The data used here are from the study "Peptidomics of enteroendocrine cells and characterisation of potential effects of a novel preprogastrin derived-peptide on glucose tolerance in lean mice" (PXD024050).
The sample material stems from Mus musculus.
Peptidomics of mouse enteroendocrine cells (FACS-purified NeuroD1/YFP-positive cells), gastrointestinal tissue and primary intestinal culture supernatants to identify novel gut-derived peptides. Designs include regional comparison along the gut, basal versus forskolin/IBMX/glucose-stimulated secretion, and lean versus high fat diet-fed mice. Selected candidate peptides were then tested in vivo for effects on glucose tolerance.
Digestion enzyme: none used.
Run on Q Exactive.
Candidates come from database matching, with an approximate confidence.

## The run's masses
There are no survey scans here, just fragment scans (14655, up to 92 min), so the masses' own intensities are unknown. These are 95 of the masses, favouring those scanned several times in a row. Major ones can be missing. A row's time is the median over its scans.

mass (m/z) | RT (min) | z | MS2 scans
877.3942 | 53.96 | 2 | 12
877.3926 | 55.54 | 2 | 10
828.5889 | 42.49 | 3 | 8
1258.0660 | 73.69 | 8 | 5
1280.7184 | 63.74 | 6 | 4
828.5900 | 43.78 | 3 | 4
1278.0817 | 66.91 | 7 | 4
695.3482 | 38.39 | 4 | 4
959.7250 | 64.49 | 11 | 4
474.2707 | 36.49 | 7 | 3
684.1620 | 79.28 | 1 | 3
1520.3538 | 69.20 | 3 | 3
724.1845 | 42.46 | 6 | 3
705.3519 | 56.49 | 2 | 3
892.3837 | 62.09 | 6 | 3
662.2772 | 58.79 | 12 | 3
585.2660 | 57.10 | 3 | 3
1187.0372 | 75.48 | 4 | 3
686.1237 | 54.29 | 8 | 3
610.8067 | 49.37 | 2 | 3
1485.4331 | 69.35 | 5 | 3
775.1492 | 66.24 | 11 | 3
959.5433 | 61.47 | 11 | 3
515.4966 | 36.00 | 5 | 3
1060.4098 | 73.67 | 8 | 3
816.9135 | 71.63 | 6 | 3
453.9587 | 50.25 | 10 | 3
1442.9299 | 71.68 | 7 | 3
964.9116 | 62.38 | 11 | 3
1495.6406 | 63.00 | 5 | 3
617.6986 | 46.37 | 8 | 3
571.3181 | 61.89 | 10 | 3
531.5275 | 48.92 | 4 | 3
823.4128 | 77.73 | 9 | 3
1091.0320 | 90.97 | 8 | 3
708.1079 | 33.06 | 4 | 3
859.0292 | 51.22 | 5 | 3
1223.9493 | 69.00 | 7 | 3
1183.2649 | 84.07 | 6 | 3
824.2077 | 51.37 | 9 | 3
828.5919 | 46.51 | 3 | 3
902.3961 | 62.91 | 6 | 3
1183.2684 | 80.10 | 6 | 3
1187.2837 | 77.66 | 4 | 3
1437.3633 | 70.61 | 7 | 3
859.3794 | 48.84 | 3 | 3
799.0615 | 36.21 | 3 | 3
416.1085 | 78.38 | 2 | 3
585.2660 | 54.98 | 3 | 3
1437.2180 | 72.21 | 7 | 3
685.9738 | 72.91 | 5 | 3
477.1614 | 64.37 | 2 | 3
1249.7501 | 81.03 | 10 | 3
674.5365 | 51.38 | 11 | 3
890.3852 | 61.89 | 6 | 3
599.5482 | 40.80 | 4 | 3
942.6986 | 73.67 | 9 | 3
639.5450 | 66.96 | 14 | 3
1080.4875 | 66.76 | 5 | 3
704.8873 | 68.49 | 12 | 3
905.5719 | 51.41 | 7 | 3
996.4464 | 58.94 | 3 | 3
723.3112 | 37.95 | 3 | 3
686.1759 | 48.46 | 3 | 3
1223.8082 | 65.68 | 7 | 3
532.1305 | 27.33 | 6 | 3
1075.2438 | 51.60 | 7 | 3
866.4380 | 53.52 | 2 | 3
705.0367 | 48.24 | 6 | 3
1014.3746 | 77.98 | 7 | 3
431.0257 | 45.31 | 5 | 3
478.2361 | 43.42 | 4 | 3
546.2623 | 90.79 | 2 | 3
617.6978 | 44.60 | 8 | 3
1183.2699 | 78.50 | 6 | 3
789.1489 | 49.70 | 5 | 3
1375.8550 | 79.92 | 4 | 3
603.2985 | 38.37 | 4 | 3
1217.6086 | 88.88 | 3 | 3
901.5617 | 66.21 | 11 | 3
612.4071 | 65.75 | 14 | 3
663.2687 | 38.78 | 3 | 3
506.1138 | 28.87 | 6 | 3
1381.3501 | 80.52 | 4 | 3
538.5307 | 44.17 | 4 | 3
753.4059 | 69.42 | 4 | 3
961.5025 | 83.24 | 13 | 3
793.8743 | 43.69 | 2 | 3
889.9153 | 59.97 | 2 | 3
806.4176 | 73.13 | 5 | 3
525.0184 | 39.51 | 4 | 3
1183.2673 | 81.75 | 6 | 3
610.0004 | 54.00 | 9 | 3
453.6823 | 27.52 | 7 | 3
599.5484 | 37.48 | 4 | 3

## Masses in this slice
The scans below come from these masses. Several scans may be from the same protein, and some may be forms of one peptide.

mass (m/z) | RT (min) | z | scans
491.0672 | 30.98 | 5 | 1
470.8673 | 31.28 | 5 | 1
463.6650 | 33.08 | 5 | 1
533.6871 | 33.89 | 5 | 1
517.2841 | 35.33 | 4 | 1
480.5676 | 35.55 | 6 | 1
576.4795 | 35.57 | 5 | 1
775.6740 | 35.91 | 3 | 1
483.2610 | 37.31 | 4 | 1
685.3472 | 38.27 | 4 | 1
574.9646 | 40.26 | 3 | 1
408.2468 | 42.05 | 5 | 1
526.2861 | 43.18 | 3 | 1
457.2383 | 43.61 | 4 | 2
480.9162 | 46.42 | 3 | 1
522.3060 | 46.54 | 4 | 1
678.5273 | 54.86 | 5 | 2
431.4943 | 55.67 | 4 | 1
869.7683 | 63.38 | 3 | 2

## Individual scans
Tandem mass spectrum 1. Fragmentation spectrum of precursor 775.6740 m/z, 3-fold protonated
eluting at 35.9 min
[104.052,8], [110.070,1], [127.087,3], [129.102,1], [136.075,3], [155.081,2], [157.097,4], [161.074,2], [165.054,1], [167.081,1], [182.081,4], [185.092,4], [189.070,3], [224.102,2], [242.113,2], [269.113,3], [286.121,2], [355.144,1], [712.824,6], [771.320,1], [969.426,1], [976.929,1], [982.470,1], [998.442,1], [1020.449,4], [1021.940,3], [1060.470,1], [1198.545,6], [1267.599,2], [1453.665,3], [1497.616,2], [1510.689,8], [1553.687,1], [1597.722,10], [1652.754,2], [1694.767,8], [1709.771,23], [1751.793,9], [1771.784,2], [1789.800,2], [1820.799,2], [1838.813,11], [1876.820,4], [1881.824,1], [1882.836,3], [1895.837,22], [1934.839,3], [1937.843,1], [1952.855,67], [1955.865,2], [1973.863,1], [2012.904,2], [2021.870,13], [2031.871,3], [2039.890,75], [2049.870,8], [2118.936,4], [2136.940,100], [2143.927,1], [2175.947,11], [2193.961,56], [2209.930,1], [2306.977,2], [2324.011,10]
ID: MGPSGGEGVEPERREAQDSSSY (very high, 99%)
Source protein: LIM and SH3 domain protein 1 (Lasp1, Q61792)
Assignments: {"imm(M)": 104.05, "internal GP-CO": 127.09, "internal GV-CO": 129.10, "imm(Y)": 136.08, "internal GP": 155.08, "internal GV": 157.10, "a2": 161.07, "internal PS-H2O": 167.08, "y1": 182.08, "internal PS": 185.09, "b2": 189.07, "internal GPS-H2O": 224.10, "internal GPS": 242.11, "y2": 269.11, "b3": 286.12, "b4-H2O": 355.14, "y12++": 712.82, "y18++": 976.93, "y19++": 1020.45, "y20-NH3++": 1060.47, "y10": 1198.55, "y13": 1553.69, "y14": 1652.75, "y15": 1709.77, "y16-H2O": 1820.80, "y16": 1838.81, "b18": 1882.84, "y17": 1895.84, "y18-H2O": 1934.84, "y18": 1952.86, "y19-H2O": 2021.87, "y19": 2039.89, "y20-H2O": 2118.94, "y20": 2136.94, "b21": 2143.93, "y21-H2O": 2175.95, "y21": 2193.96}

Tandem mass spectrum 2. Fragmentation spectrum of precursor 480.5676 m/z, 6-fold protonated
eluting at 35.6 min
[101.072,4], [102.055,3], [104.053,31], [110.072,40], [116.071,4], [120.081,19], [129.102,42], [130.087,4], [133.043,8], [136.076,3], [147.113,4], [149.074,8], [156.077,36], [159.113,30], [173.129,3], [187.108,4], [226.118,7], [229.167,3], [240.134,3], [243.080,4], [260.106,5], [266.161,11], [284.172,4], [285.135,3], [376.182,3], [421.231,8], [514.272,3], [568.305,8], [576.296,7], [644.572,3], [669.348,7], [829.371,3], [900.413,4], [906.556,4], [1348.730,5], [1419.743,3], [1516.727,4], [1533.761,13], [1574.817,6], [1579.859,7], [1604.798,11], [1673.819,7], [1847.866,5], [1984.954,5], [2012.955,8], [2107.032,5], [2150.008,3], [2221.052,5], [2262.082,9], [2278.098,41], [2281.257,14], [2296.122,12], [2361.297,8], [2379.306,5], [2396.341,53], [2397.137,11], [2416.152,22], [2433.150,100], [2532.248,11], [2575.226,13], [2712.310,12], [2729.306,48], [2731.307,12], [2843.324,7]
ID: MQSVGNMRKC[Carbamidomethyl]STSRLLEAC[Carbamidomethyl]TFHKH (high, 90%)
Source protein: Serotransferrin (Tf, Q921I1)
Assignments: {"imm(Q)": 101.07, "imm(E)": 102.06, "imm(M)": 104.05, "imm(H)": 110.07, "imm(F)": 120.08, "imm(C(cam))": 133.04, "y1": 156.08, "internal SV-CO": 159.11, "internal SV": 187.11, "b2-NH3": 243.08, "b2": 260.11, "y2-H2O": 266.16, "y2": 284.17, "internal FH": 285.14, "y3": 421.23, "y4": 568.31, "y5": 669.35, "y6": 829.37, "y7": 900.41, "y20-NH3": 2416.15, "y20": 2433.15, "y21": 2532.25, "y23-H2O": 2729.31}

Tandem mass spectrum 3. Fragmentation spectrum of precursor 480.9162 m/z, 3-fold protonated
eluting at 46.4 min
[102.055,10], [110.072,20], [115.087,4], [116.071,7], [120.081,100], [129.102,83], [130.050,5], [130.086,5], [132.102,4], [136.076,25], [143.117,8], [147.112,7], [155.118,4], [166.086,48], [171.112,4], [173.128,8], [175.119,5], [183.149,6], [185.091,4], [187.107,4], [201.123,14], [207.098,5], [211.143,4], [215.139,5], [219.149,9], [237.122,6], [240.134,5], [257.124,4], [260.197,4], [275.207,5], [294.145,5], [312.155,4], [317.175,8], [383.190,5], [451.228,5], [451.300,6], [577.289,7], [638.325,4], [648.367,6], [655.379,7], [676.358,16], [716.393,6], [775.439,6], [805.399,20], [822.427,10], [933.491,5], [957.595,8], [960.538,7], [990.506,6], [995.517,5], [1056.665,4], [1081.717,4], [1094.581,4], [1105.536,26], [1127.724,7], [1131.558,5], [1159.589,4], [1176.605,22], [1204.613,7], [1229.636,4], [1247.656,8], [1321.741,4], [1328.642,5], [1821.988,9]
ID: FRC[Carbamidomethyl]LVEKGDVAF (very high, 99%)
Source protein: Serotransferrin (Tf, Q921I1)
Assignments: {"imm(E)": 102.06, "imm(F)": 120.08, "y1": 166.09, "y2": 237.12, "y7++": 383.19, "b4": 577.29, "b11++": 638.33, "b5": 676.36, "b6": 805.40, "b7": 933.49, "b8": 990.51, "b9": 1105.54, "b10": 1204.61}

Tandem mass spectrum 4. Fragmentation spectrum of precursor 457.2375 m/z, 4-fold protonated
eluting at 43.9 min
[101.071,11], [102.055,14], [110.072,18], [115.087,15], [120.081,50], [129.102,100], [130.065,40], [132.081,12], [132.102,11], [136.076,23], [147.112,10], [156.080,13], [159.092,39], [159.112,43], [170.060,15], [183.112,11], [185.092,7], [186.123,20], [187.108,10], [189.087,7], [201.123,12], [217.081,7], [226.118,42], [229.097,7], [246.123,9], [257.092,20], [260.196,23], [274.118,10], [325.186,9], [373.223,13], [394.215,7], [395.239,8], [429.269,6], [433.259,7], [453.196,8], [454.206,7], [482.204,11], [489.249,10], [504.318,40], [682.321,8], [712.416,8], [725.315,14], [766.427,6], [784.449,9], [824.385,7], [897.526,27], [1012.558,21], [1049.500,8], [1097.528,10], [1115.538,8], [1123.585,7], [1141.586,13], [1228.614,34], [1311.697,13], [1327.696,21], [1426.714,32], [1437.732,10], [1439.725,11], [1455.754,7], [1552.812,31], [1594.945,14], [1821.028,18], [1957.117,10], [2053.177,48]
ID: WSPQVSEDGKAHPFKI (very high, 99%)
Source protein: PDZ and LIM domain protein 3 (Pdlim3, O70209)
Assignments: {"imm(Q)": 101.07, "imm(E)": 102.06, "imm(H)": 110.07, "imm(F)": 120.08, "y1": 132.10, "imm(W)": 159.09, "a2": 246.12, "y2": 260.20, "b2": 274.12, "internal PQV": 325.19, "internal PFK": 373.22, "b4-NH3": 482.20, "y4": 504.32, "y6": 712.42, "y8": 897.53, "y9": 1012.56, "y10-H2O": 1123.59, "y10": 1141.59, "y11": 1228.61, "y12": 1327.70, "y13-H2O": 1437.73, "y13": 1455.75, "y14": 1552.81}

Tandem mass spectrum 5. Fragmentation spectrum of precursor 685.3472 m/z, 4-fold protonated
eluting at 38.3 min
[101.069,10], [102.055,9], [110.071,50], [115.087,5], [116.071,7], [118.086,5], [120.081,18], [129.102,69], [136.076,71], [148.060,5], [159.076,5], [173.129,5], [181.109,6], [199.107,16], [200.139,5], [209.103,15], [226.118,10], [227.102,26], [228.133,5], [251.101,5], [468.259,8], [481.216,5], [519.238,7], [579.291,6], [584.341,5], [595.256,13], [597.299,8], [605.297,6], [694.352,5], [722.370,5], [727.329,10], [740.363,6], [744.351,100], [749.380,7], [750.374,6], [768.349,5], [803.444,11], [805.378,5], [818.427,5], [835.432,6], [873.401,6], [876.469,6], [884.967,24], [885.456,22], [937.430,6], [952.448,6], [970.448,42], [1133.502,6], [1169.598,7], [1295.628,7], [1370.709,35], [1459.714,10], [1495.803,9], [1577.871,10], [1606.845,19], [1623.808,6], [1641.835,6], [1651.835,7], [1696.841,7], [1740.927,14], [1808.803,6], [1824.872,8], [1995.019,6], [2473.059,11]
ID: KIVQDAYKEKMATVYPEPQNKEE (high, 90%)
Source protein: NADP-dependent malic enzyme (Me1, P06801)
Assignments: {"imm(E)": 102.06, "imm(Y)": 136.08, "y1": 148.06, "internal PQNK": 468.26, "y4": 519.24, "b5": 584.34, "internal PQNKE": 597.30, "internal PEPQNK": 694.35, "y6-NH3": 727.33, "y6": 744.35, "y13++": 768.35, "b14++": 803.44, "b7": 818.43, "y7": 873.40, "b15-NH3++": 876.47, "b15++": 884.97, "y8-H2O": 952.45, "y8": 970.45, "y9": 1133.50, "b17": 1995.02}

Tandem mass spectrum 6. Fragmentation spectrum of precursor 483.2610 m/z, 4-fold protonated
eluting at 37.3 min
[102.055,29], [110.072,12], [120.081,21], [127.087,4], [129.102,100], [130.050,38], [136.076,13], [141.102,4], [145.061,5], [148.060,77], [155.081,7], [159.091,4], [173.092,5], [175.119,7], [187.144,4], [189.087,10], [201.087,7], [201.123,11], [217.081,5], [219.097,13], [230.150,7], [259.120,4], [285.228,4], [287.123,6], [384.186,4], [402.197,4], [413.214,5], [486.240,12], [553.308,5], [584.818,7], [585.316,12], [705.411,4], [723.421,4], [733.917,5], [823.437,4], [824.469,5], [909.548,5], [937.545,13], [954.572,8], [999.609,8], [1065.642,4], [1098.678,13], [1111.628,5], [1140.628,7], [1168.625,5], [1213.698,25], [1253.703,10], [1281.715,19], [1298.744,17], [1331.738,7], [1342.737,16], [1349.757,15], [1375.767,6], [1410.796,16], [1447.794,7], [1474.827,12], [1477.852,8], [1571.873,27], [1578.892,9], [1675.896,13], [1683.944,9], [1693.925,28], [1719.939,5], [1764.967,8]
ID: DTKGPEIRTGLIKGSGTAE (very high, 99%)
Source protein: Pyruvate kinase PKM (Pkm, P52480)
Assignments: {"imm(E)": 102.06, "y1-H2O": 130.05, "y1": 148.06, "b3++": 173.09, "a2": 189.09, "y2-H2O": 201.09, "b2": 217.08, "y2": 219.10, "b4-H2O": 384.19, "b4": 402.20, "b11++": 584.82, "b13++": 705.41, "b14++": 733.92, "a11": 1140.63, "b11": 1168.63, "b12": 1281.72, "b17-H2O": 1693.93, "b18-H2O": 1764.97}

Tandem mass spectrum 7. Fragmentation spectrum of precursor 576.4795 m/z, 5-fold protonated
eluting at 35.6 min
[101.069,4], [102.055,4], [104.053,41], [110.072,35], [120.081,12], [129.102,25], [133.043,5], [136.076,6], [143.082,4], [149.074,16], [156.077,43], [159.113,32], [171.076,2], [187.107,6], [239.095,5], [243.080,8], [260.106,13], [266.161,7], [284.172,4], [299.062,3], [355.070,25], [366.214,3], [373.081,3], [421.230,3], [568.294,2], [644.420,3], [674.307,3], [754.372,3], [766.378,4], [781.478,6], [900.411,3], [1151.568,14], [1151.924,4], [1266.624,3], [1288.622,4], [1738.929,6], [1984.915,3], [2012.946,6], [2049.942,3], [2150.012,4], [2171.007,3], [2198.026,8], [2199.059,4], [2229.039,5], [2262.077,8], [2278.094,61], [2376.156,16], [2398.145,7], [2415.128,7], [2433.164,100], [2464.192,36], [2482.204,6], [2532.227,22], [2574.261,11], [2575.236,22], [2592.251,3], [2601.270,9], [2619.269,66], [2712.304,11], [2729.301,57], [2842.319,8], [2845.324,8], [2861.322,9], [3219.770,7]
Same neutral mass as scan 2, in a different charge state and at about the same time. The peaks in common include that scan's b2, y1, y2, y3, y4, y7, y20 and y21.
ID: MQSVGNMRKC[Carbamidomethyl]STSRLLEAC[Carbamidomethyl]TFHKH (high, 90%)
Source protein: Serotransferrin (Tf, Q921I1)
Assignments: {"imm(Q)": 101.07, "imm(E)": 102.06, "imm(M)": 104.05, "imm(H)": 110.07, "imm(F)": 120.08, "imm(C(cam))": 133.04, "y1": 156.08, "internal SV-CO": 159.11, "internal SV": 187.11, "b2-NH3": 243.08, "b2": 260.11, "y2-H2O": 266.16, "y2": 284.17, "y3": 421.23, "y4": 568.29, "y7": 900.41, "y21++": 1266.62, "y18": 2262.08, "y19": 2376.16, "y20-H2O": 2415.13, "y20": 2433.16, "y21": 2532.23, "y22-H2O": 2601.27, "y22": 2619.27, "y23-H2O": 2729.30}

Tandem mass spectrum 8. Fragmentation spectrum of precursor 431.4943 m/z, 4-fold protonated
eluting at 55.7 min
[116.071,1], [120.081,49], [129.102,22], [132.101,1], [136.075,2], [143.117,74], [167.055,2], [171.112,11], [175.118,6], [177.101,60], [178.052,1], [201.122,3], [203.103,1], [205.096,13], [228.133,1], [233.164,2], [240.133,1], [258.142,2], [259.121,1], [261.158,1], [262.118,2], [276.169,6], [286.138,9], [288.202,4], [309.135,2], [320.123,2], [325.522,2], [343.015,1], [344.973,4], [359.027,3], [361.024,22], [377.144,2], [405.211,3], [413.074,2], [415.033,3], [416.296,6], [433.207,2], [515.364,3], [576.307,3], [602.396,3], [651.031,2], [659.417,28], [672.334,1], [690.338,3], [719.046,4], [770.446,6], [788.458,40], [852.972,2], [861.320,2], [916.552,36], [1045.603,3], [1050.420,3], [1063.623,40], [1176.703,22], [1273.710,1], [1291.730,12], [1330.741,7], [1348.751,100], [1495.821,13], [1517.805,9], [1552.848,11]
ID: GIGFGDIFKEGSVKLR (very high, 99%)
Source protein: CD2-associated protein (Cd2ap, Q9JLQ0)
Assignments: {"imm(F)": 120.08, "a2": 143.12, "b2": 171.11, "y1": 175.12, "internal GF-CO": 177.10, "internal GF": 205.10, "b3": 228.13, "internal IF-CO": 233.16, "internal KE-H2O": 240.13, "internal KE": 258.14, "internal IF": 261.16, "internal GFG": 262.12, "internal FK": 276.17, "internal GDI": 286.14, "y2": 288.20, "internal FGD": 320.12, "internal GFGD": 377.14, "internal FKE": 405.21, "y3": 416.30, "internal FGDI": 433.21, "y4": 515.36, "y5": 602.40, "y6": 659.42, "y7-H2O": 770.45, "y7": 788.46, "y8": 916.55, "y9-H2O": 1045.60, "y9": 1063.62, "y10": 1176.70, "y11-H2O": 1273.71, "y11": 1291.73, "y12-H2O": 1330.74, "y12": 1348.75, "y13": 1495.82, "y14": 1552.85}

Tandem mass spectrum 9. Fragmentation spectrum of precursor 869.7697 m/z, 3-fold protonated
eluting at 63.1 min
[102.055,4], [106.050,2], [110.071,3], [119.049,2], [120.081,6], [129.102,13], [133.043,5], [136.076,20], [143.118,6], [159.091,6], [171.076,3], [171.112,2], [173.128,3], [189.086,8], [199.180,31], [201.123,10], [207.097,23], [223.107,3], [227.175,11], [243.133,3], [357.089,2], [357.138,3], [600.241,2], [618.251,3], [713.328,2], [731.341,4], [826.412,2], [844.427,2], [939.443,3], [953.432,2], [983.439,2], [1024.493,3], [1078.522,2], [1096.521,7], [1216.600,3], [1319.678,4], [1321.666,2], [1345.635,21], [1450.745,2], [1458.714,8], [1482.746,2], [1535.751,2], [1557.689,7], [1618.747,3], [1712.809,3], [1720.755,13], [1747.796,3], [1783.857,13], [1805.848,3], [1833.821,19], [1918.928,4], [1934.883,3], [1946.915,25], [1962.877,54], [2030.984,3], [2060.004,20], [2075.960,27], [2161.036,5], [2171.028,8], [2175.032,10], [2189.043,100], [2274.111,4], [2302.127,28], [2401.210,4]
ID: IIGGTEC[Carbamidomethyl]IPHSRPYMAYLEIVTS (very high, 99%)
Source protein: Chymase (Cma1, P21844)
Assignments: {"imm(E)": 102.06, "y1": 106.05, "imm(H)": 110.07, "imm(C(cam))": 133.04, "imm(Y)": 136.08, "internal IG-CO": 143.12, "internal IG": 171.11, "internal VT-CO": 173.13, "y2-H2O": 189.09, "a2": 199.18, "internal VT": 201.12, "y2": 207.10, "b2": 227.18, "internal LE": 243.13, "b7-H2O": 713.33, "b7": 731.34, "b8-H2O": 826.41, "b8": 844.43, "b10": 1078.52, "b12": 1321.67, "b15": 1712.81, "b16": 1783.86, "a17": 1918.93, "b17": 1946.92, "b18": 2060.00, "b19-H2O": 2171.03, "b19": 2189.04, "b20": 2302.13, "b21": 2401.21}

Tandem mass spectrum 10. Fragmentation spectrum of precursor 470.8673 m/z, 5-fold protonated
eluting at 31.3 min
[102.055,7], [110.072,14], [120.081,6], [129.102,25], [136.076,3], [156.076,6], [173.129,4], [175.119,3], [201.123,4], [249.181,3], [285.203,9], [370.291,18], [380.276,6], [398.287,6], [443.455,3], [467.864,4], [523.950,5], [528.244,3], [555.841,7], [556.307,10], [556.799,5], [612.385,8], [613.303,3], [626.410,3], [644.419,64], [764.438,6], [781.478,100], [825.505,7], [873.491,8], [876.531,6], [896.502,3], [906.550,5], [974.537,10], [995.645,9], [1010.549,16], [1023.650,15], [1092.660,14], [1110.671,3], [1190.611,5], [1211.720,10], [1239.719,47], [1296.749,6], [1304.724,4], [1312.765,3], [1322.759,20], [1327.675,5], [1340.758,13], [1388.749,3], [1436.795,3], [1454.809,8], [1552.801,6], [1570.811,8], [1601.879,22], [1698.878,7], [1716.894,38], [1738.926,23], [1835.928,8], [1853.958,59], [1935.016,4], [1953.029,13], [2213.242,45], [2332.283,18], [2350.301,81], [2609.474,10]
ID: RKIVDGRVVSETNDTRVLRH (very high, 99%)
Source protein: Keratin, type I cytoskeletal 18 (Krt18, P05784) (or a close relative)
Assignments: {"imm(E)": 102.06, "imm(H)": 110.07, "y1": 156.08, "b4++": 249.18, "b2": 285.20, "a3": 370.29, "b3-H2O": 380.28, "b3": 398.29, "b14+++": 523.95, "b10++": 555.84, "y9++": 556.31, "b5": 612.39, "y6": 781.48, "b7": 825.51, "y7": 896.50, "a9": 995.65, "y8": 1010.55, "b9": 1023.65, "b10-H2O": 1092.66, "b10": 1110.67, "a11": 1211.72, "b11": 1239.72, "a12": 1312.77, "b12-H2O": 1322.76, "y11": 1327.68, "b12": 1340.76, "b13-H2O": 1436.80, "b13": 1454.81, "b14-NH3": 1552.80, "y15": 1738.93, "y16": 1853.96, "y17-H2O": 1935.02, "y17": 1953.03, "parent": 2350.30}

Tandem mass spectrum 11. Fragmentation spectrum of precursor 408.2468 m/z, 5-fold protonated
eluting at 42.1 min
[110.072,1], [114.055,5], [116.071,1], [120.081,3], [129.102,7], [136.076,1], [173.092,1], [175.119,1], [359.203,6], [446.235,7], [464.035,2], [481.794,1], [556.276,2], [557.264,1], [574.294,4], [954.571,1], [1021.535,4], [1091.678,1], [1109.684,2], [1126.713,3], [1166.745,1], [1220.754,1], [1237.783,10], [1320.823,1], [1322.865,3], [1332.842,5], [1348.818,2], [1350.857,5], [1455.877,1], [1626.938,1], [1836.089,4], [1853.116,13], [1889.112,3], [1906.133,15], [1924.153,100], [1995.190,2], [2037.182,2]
ID: [Acetyl]-AAQRLGKRVLSKLQSPSR (high, 90%)
Source protein: Protein phosphatase 1 regulatory subunit 14A (Ppp1r14a, Q91VC7)
Assignments: {"b1": 114.06, "y1": 175.12, "y3": 359.20, "y4": 446.24, "y5-NH3": 557.26, "y5": 574.29, "y13": 1455.88, "y16-NH3": 1836.09, "y16": 1853.12, "y17-H2O": 1906.13, "y17": 1924.15}

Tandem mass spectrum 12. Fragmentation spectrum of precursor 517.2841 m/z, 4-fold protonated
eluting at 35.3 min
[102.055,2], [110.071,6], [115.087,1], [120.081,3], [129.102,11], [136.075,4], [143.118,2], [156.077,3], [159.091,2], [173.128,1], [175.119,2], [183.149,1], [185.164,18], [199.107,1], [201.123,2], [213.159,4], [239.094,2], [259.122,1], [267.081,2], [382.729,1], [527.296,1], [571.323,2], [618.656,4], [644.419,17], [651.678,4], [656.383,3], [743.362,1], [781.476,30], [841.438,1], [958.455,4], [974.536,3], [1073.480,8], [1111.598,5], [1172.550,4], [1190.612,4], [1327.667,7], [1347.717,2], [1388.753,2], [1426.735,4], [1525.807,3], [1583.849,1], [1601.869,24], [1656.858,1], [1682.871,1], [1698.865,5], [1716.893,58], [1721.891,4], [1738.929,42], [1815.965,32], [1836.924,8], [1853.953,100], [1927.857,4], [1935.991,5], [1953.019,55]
Relative to scan 10, this peptide measures about 284.19 Da lighter. Recurring here: that scan's y1, y6, y11, y15, y16 and y17.
ID: IVDGRVVSETNDTRVLRH (very high, 99%)
Source protein: Keratin, type I cytoskeletal 18 (Krt18, P05784) (or a close relative)
Assignments: {"imm(E)": 102.06, "imm(H)": 110.07, "y1": 156.08, "a2": 185.16, "b2": 213.16, "y6-NH3++": 382.73, "y16+++": 618.66, "y17+++": 651.68, "y6": 781.48, "y9": 1111.60, "y11": 1327.67, "y12": 1426.74, "y13": 1525.81, "y15-NH3": 1721.89, "y15": 1738.93, "y16-NH3": 1836.92, "y16": 1853.95, "y17-NH3": 1935.99, "y17": 1953.02}

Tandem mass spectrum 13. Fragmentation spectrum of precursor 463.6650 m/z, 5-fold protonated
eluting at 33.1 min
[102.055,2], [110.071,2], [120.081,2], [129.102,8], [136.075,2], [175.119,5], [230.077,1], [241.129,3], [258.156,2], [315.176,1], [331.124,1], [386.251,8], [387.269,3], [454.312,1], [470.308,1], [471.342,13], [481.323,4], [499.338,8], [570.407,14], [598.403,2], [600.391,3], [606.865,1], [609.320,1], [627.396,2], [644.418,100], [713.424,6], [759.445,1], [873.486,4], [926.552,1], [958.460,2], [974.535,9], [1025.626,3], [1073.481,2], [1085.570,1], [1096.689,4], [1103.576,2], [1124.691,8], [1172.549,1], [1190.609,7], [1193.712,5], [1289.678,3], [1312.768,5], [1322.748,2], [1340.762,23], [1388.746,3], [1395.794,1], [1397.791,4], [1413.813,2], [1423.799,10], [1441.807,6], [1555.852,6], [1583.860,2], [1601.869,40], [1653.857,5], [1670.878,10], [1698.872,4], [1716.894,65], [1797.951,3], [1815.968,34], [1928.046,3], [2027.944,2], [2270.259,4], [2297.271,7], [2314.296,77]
ID: TRKIVDGRVVSETNDTRVLR (very high, 99%)
Source protein: Keratin, type I cytoskeletal 18 (Krt18, P05784) (or a close relative)
Assignments: {"imm(E)": 102.06, "y1": 175.12, "internal ND": 230.08, "b2-NH3": 241.13, "b2": 258.16, "internal TND": 331.12, "b3": 386.25, "y3": 387.27, "internal TRVL": 470.31, "a4": 471.34, "b4-H2O": 481.32, "b4": 499.34, "a5": 570.41, "b5": 598.40, "y5-NH3": 627.40, "y5": 644.42, "b6": 713.42, "y6": 759.45, "y7": 873.49, "b8": 926.55, "y8": 974.54, "b9": 1025.63, "y9-H2O": 1085.57, "a10": 1096.69, "y9": 1103.58, "b10": 1124.69, "y10": 1190.61, "b11-H2O": 1193.71, "y11": 1289.68, "a12": 1312.77, "b12-H2O": 1322.75, "b12": 1340.76, "y12": 1388.75, "a13": 1413.81, "b13-H2O": 1423.80, "b13": 1441.81, "b14": 1555.85, "y14-H2O": 1583.86, "y14": 1601.87, "b15-NH3": 1653.86, "b15": 1670.88, "y15-H2O": 1698.87, "y15": 1716.89, "y16-H2O": 1797.95, "y16": 1815.97, "parent": 2314.30}

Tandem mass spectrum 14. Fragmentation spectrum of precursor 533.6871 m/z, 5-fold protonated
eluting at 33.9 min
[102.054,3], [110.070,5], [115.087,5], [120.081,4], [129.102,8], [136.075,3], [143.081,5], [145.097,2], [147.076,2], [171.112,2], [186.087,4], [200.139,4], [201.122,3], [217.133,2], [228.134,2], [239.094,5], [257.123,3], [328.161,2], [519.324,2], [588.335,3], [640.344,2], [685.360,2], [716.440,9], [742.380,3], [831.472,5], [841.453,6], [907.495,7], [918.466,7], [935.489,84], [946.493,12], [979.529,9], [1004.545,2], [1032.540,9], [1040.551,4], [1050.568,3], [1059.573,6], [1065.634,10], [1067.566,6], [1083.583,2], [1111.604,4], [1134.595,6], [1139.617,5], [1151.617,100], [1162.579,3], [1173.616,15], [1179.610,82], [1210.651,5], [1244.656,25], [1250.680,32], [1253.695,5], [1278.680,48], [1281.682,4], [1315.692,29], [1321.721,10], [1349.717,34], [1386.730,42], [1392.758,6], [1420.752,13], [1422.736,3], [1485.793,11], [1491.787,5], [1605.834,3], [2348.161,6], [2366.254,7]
ID: TAHNRRAQPFVAAANIDDKRQVVS (very high, 99%)
Source protein: PDZ and LIM domain protein 3 (Pdlim3, O70209)
Assignments: {"imm(H)": 110.07, "internal AA-CO": 115.09, "imm(F)": 120.08, "internal AA": 143.08, "a2": 145.10, "internal VA": 171.11, "internal AN": 186.09, "internal NI-CO": 200.14, "internal NI": 228.13, "internal AAN": 257.12, "internal AAAN": 328.16, "y13-NH3++": 685.36, "y6": 716.44, "y7": 831.47, "a8": 907.50, "b8-NH3": 918.47, "b8": 935.49, "y8": 946.49, "a9": 1004.55, "b9": 1032.54, "y9": 1059.57, "a10": 1151.62, "b10-NH3": 1162.58, "y10": 1173.62, "b10": 1179.61, "y11": 1244.66, "a11": 1250.68, "b11": 1278.68, "y12": 1315.69, "a12": 1321.72, "b12": 1349.72, "y13": 1386.73, "a13": 1392.76, "b13": 1420.75, "y14": 1485.79, "b14": 1491.79, "b15": 1605.83}

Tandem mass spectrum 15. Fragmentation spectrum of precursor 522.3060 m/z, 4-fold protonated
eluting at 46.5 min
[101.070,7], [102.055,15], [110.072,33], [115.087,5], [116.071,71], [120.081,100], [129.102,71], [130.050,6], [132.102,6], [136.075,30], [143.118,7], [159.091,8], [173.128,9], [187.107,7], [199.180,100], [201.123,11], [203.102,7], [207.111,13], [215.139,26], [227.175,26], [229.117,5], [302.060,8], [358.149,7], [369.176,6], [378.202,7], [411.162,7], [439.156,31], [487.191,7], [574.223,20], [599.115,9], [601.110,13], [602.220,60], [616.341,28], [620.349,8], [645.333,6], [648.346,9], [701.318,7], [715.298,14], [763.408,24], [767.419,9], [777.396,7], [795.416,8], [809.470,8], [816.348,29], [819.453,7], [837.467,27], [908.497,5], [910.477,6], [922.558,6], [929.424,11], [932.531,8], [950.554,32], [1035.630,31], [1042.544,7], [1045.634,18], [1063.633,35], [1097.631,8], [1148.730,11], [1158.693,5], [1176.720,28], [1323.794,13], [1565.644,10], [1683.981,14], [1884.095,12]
ID: IIHRKTNSILFFGRISSP (very high, 99%)
Source protein: Serpin B10 (Serpinb3b, Q8BHL1)
Assignments: {"imm(H)": 110.07, "y1": 116.07, "imm(F)": 120.08, "internal SI-CO": 173.13, "a2": 199.18, "internal SI": 201.12, "y2": 203.10, "b2": 227.18, "y6": 616.34, "y7": 763.41, "y8": 910.48, "a8": 922.56, "b8": 950.55, "b9-H2O": 1045.63, "b9": 1063.63, "a10": 1148.73, "b10": 1176.72, "b11": 1323.79, "b14": 1683.98, "b16": 1884.10}

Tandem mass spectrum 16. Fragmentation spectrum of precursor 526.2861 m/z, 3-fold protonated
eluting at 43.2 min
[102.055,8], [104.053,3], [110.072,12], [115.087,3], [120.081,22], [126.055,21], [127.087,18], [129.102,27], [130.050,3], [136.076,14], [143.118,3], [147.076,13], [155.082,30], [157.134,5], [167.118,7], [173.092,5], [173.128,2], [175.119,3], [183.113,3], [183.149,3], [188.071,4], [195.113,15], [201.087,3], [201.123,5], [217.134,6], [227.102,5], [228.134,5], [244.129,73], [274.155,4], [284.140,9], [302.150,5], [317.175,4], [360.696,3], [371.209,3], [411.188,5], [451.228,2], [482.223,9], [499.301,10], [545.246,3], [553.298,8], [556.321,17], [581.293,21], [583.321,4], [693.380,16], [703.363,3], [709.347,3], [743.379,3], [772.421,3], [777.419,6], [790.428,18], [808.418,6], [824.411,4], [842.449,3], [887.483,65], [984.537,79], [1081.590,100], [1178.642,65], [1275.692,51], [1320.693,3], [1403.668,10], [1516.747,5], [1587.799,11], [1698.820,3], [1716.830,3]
ID: GPFPPPPPPHGPGIGR (very high, 99%)
Source protein: Submaxillary gland androgen-regulated protein 3A (Smr3a, Q61900)
Assignments: {"imm(H)": 110.07, "imm(F)": 120.08, "a2": 127.09, "b2": 155.08, "internal PP-CO": 167.12, "y1": 175.12, "internal PP": 195.11, "internal GIG": 228.13, "a3": 274.16, "b3-H2O": 284.14, "b3": 302.15, "y5": 499.30, "y6": 556.32, "internal PPPPPP": 583.32, "y7": 693.38, "y8": 790.43, "y9": 887.48, "y10": 984.54, "y11": 1081.59, "y12": 1178.64, "y13": 1275.69}

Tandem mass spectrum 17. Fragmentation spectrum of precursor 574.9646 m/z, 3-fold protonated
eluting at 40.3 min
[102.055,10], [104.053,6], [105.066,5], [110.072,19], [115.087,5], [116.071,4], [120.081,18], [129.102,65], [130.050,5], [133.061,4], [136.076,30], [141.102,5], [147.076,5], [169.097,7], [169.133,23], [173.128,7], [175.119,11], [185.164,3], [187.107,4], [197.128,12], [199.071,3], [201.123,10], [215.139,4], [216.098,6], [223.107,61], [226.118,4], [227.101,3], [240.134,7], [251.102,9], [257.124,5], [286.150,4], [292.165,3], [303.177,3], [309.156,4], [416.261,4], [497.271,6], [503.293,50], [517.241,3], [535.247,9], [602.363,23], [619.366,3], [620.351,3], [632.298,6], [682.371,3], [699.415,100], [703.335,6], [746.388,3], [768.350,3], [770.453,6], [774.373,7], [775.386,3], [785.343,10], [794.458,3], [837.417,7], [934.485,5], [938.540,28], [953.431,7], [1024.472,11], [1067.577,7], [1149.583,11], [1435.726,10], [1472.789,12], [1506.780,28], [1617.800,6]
ID: SYGGYKEPAAPVSIQR (very high, 99%)
Source protein: LIM and SH3 domain protein 1 (Lasp1, Q61792)
Assignments: {"imm(E)": 102.06, "imm(Y)": 136.08, "internal PA-CO": 141.10, "internal PA": 169.10, "internal PV-CO": 169.13, "internal SI-CO": 173.13, "y1": 175.12, "internal VS": 187.11, "internal PV": 197.13, "internal SI": 201.12, "a2": 223.11, "internal EP": 227.10, "internal PAA": 240.13, "b2": 251.10, "y2-NH3": 286.15, "internal YK": 292.17, "y2": 303.18, "y3": 416.26, "y4": 503.29, "y5": 602.36, "y6": 699.42, "y7": 770.45, "b7": 785.34, "y9": 938.54, "b9": 953.43, "b10": 1024.47, "y10": 1067.58, "y14": 1472.79}

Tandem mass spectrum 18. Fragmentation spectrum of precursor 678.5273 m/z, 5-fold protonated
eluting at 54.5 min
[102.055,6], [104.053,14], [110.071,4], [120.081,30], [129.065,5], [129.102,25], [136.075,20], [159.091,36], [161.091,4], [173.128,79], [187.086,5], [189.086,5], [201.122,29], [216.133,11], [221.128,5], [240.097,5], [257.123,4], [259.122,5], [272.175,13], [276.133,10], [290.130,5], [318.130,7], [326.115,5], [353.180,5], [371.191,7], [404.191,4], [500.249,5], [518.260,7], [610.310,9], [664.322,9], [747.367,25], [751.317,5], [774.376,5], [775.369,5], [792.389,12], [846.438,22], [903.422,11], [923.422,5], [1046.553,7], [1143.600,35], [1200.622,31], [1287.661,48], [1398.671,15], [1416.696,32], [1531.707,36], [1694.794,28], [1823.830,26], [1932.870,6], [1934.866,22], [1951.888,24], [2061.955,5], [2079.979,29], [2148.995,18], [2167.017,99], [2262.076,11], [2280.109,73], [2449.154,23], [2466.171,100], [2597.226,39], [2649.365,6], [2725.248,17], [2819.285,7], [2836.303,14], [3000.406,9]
ID: no confident match

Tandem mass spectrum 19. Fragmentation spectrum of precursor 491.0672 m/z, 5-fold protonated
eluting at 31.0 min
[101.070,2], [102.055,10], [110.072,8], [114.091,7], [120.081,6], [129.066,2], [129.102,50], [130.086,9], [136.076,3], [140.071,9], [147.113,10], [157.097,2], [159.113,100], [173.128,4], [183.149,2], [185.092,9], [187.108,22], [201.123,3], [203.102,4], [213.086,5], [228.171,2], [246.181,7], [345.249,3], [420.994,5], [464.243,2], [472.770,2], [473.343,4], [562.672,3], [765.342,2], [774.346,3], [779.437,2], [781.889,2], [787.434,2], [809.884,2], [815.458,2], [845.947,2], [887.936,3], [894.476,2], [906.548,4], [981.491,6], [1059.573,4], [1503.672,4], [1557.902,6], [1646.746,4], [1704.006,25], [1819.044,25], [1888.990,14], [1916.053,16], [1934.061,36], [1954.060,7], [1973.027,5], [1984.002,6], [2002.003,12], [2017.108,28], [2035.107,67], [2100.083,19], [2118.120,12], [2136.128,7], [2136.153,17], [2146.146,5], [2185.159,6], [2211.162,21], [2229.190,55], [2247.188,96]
ID: SVETTDDGTTRRTETTVKKVVK (high, 90%)
Source protein: Catenin delta-1 (Ctnnd1, P30999)
Assignments: {"imm(E)": 102.06, "y1-H2O": 129.10, "y1-NH3": 130.09, "y1": 147.11, "a2": 159.11, "y3++": 173.13, "internal TT-H2O": 185.09, "b2": 187.11, "internal TV": 201.12, "internal TT": 203.10, "y2-H2O": 228.17, "y2": 246.18, "y3": 345.25, "y4": 473.34, "y19-H2O++": 1059.57, "y15": 1704.01, "y16": 1819.04, "y17-H2O": 1916.05, "y17": 1934.06, "y18-H2O": 2017.11, "y18": 2035.11, "y19": 2136.15, "y20-H2O": 2247.19}

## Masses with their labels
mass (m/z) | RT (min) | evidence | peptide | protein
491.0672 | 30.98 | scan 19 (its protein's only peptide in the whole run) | SVETTDDGTTRRTETTVKKVVK | Ctnnd1 (rests on one peptide)
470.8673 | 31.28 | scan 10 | RKIVDGRVVSETNDTRVLRH | Krt18 (or a close relative)
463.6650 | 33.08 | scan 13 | TRKIVDGRVVSETNDTRVLR | Krt18 (or a close relative)
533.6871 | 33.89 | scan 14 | TAHNRRAQPFVAAANIDDKRQVVS | Pdlim3
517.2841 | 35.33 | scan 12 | IVDGRVVSETNDTRVLRH | Krt18 (or a close relative)
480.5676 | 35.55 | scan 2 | MQSVGNMRKC[Carbamidomethyl]STSRLLEAC[Carbamidomethyl]TFHKH | Tf
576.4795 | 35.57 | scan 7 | MQSVGNMRKC[Carbamidomethyl]STSRLLEAC[Carbamidomethyl]TFHKH | Tf
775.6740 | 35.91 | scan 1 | MGPSGGEGVEPERREAQDSSSY | Lasp1
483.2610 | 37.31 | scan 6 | DTKGPEIRTGLIKGSGTAE | Pkm
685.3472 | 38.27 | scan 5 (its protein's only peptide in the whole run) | KIVQDAYKEKMATVYPEPQNKEE | Me1 (rests on one peptide)
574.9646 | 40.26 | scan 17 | SYGGYKEPAAPVSIQR | Lasp1
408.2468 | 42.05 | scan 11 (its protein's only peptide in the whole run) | [Acetyl]-AAQRLGKRVLSKLQSPSR | Ppp1r14a (rests on one peptide)
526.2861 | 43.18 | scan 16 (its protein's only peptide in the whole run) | GPFPPPPPPHGPGIGR | Smr3a (rests on one peptide)
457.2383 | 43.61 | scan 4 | WSPQVSEDGKAHPFKI | Pdlim3
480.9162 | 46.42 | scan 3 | FRC[Carbamidomethyl]LVEKGDVAF | Tf
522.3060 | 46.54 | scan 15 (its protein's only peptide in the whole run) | IIHRKTNSILFFGRISSP | Serpinb3b (rests on one peptide)
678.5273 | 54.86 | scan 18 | unlabelled | -
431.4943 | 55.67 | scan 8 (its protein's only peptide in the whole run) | GIGFGDIFKEGSVKLR | Cd2ap (rests on one peptide)
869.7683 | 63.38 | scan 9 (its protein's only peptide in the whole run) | IIGGTEC[Carbamidomethyl]IPHSRPYMAYLEIVTS | Cma1 (rests on one peptide)

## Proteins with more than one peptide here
- Scans 1 and 17: 2 peptides of LIM and SH3 domain protein 1 (Lasp1, Q61792). These scans cover residues 131-152 and 184-199 of its 263 residues.
- Scans 2, 3 and 7: 2 peptides of Serotransferrin (Tf, Q921I1). These scans cover residues 541-552 and 674-697 of its 697 residues.
- Scans 4 and 14: 2 peptides of PDZ and LIM domain protein 3 (Pdlim3, O70209). These scans cover residues 88-103 and 117-140 of its 316 residues.
- Scans 10, 12 and 13: 3 peptides of Keratin, type I cytoskeletal 18 (Krt18, P05784). These scans cover residues 403-423 of its 423 residues.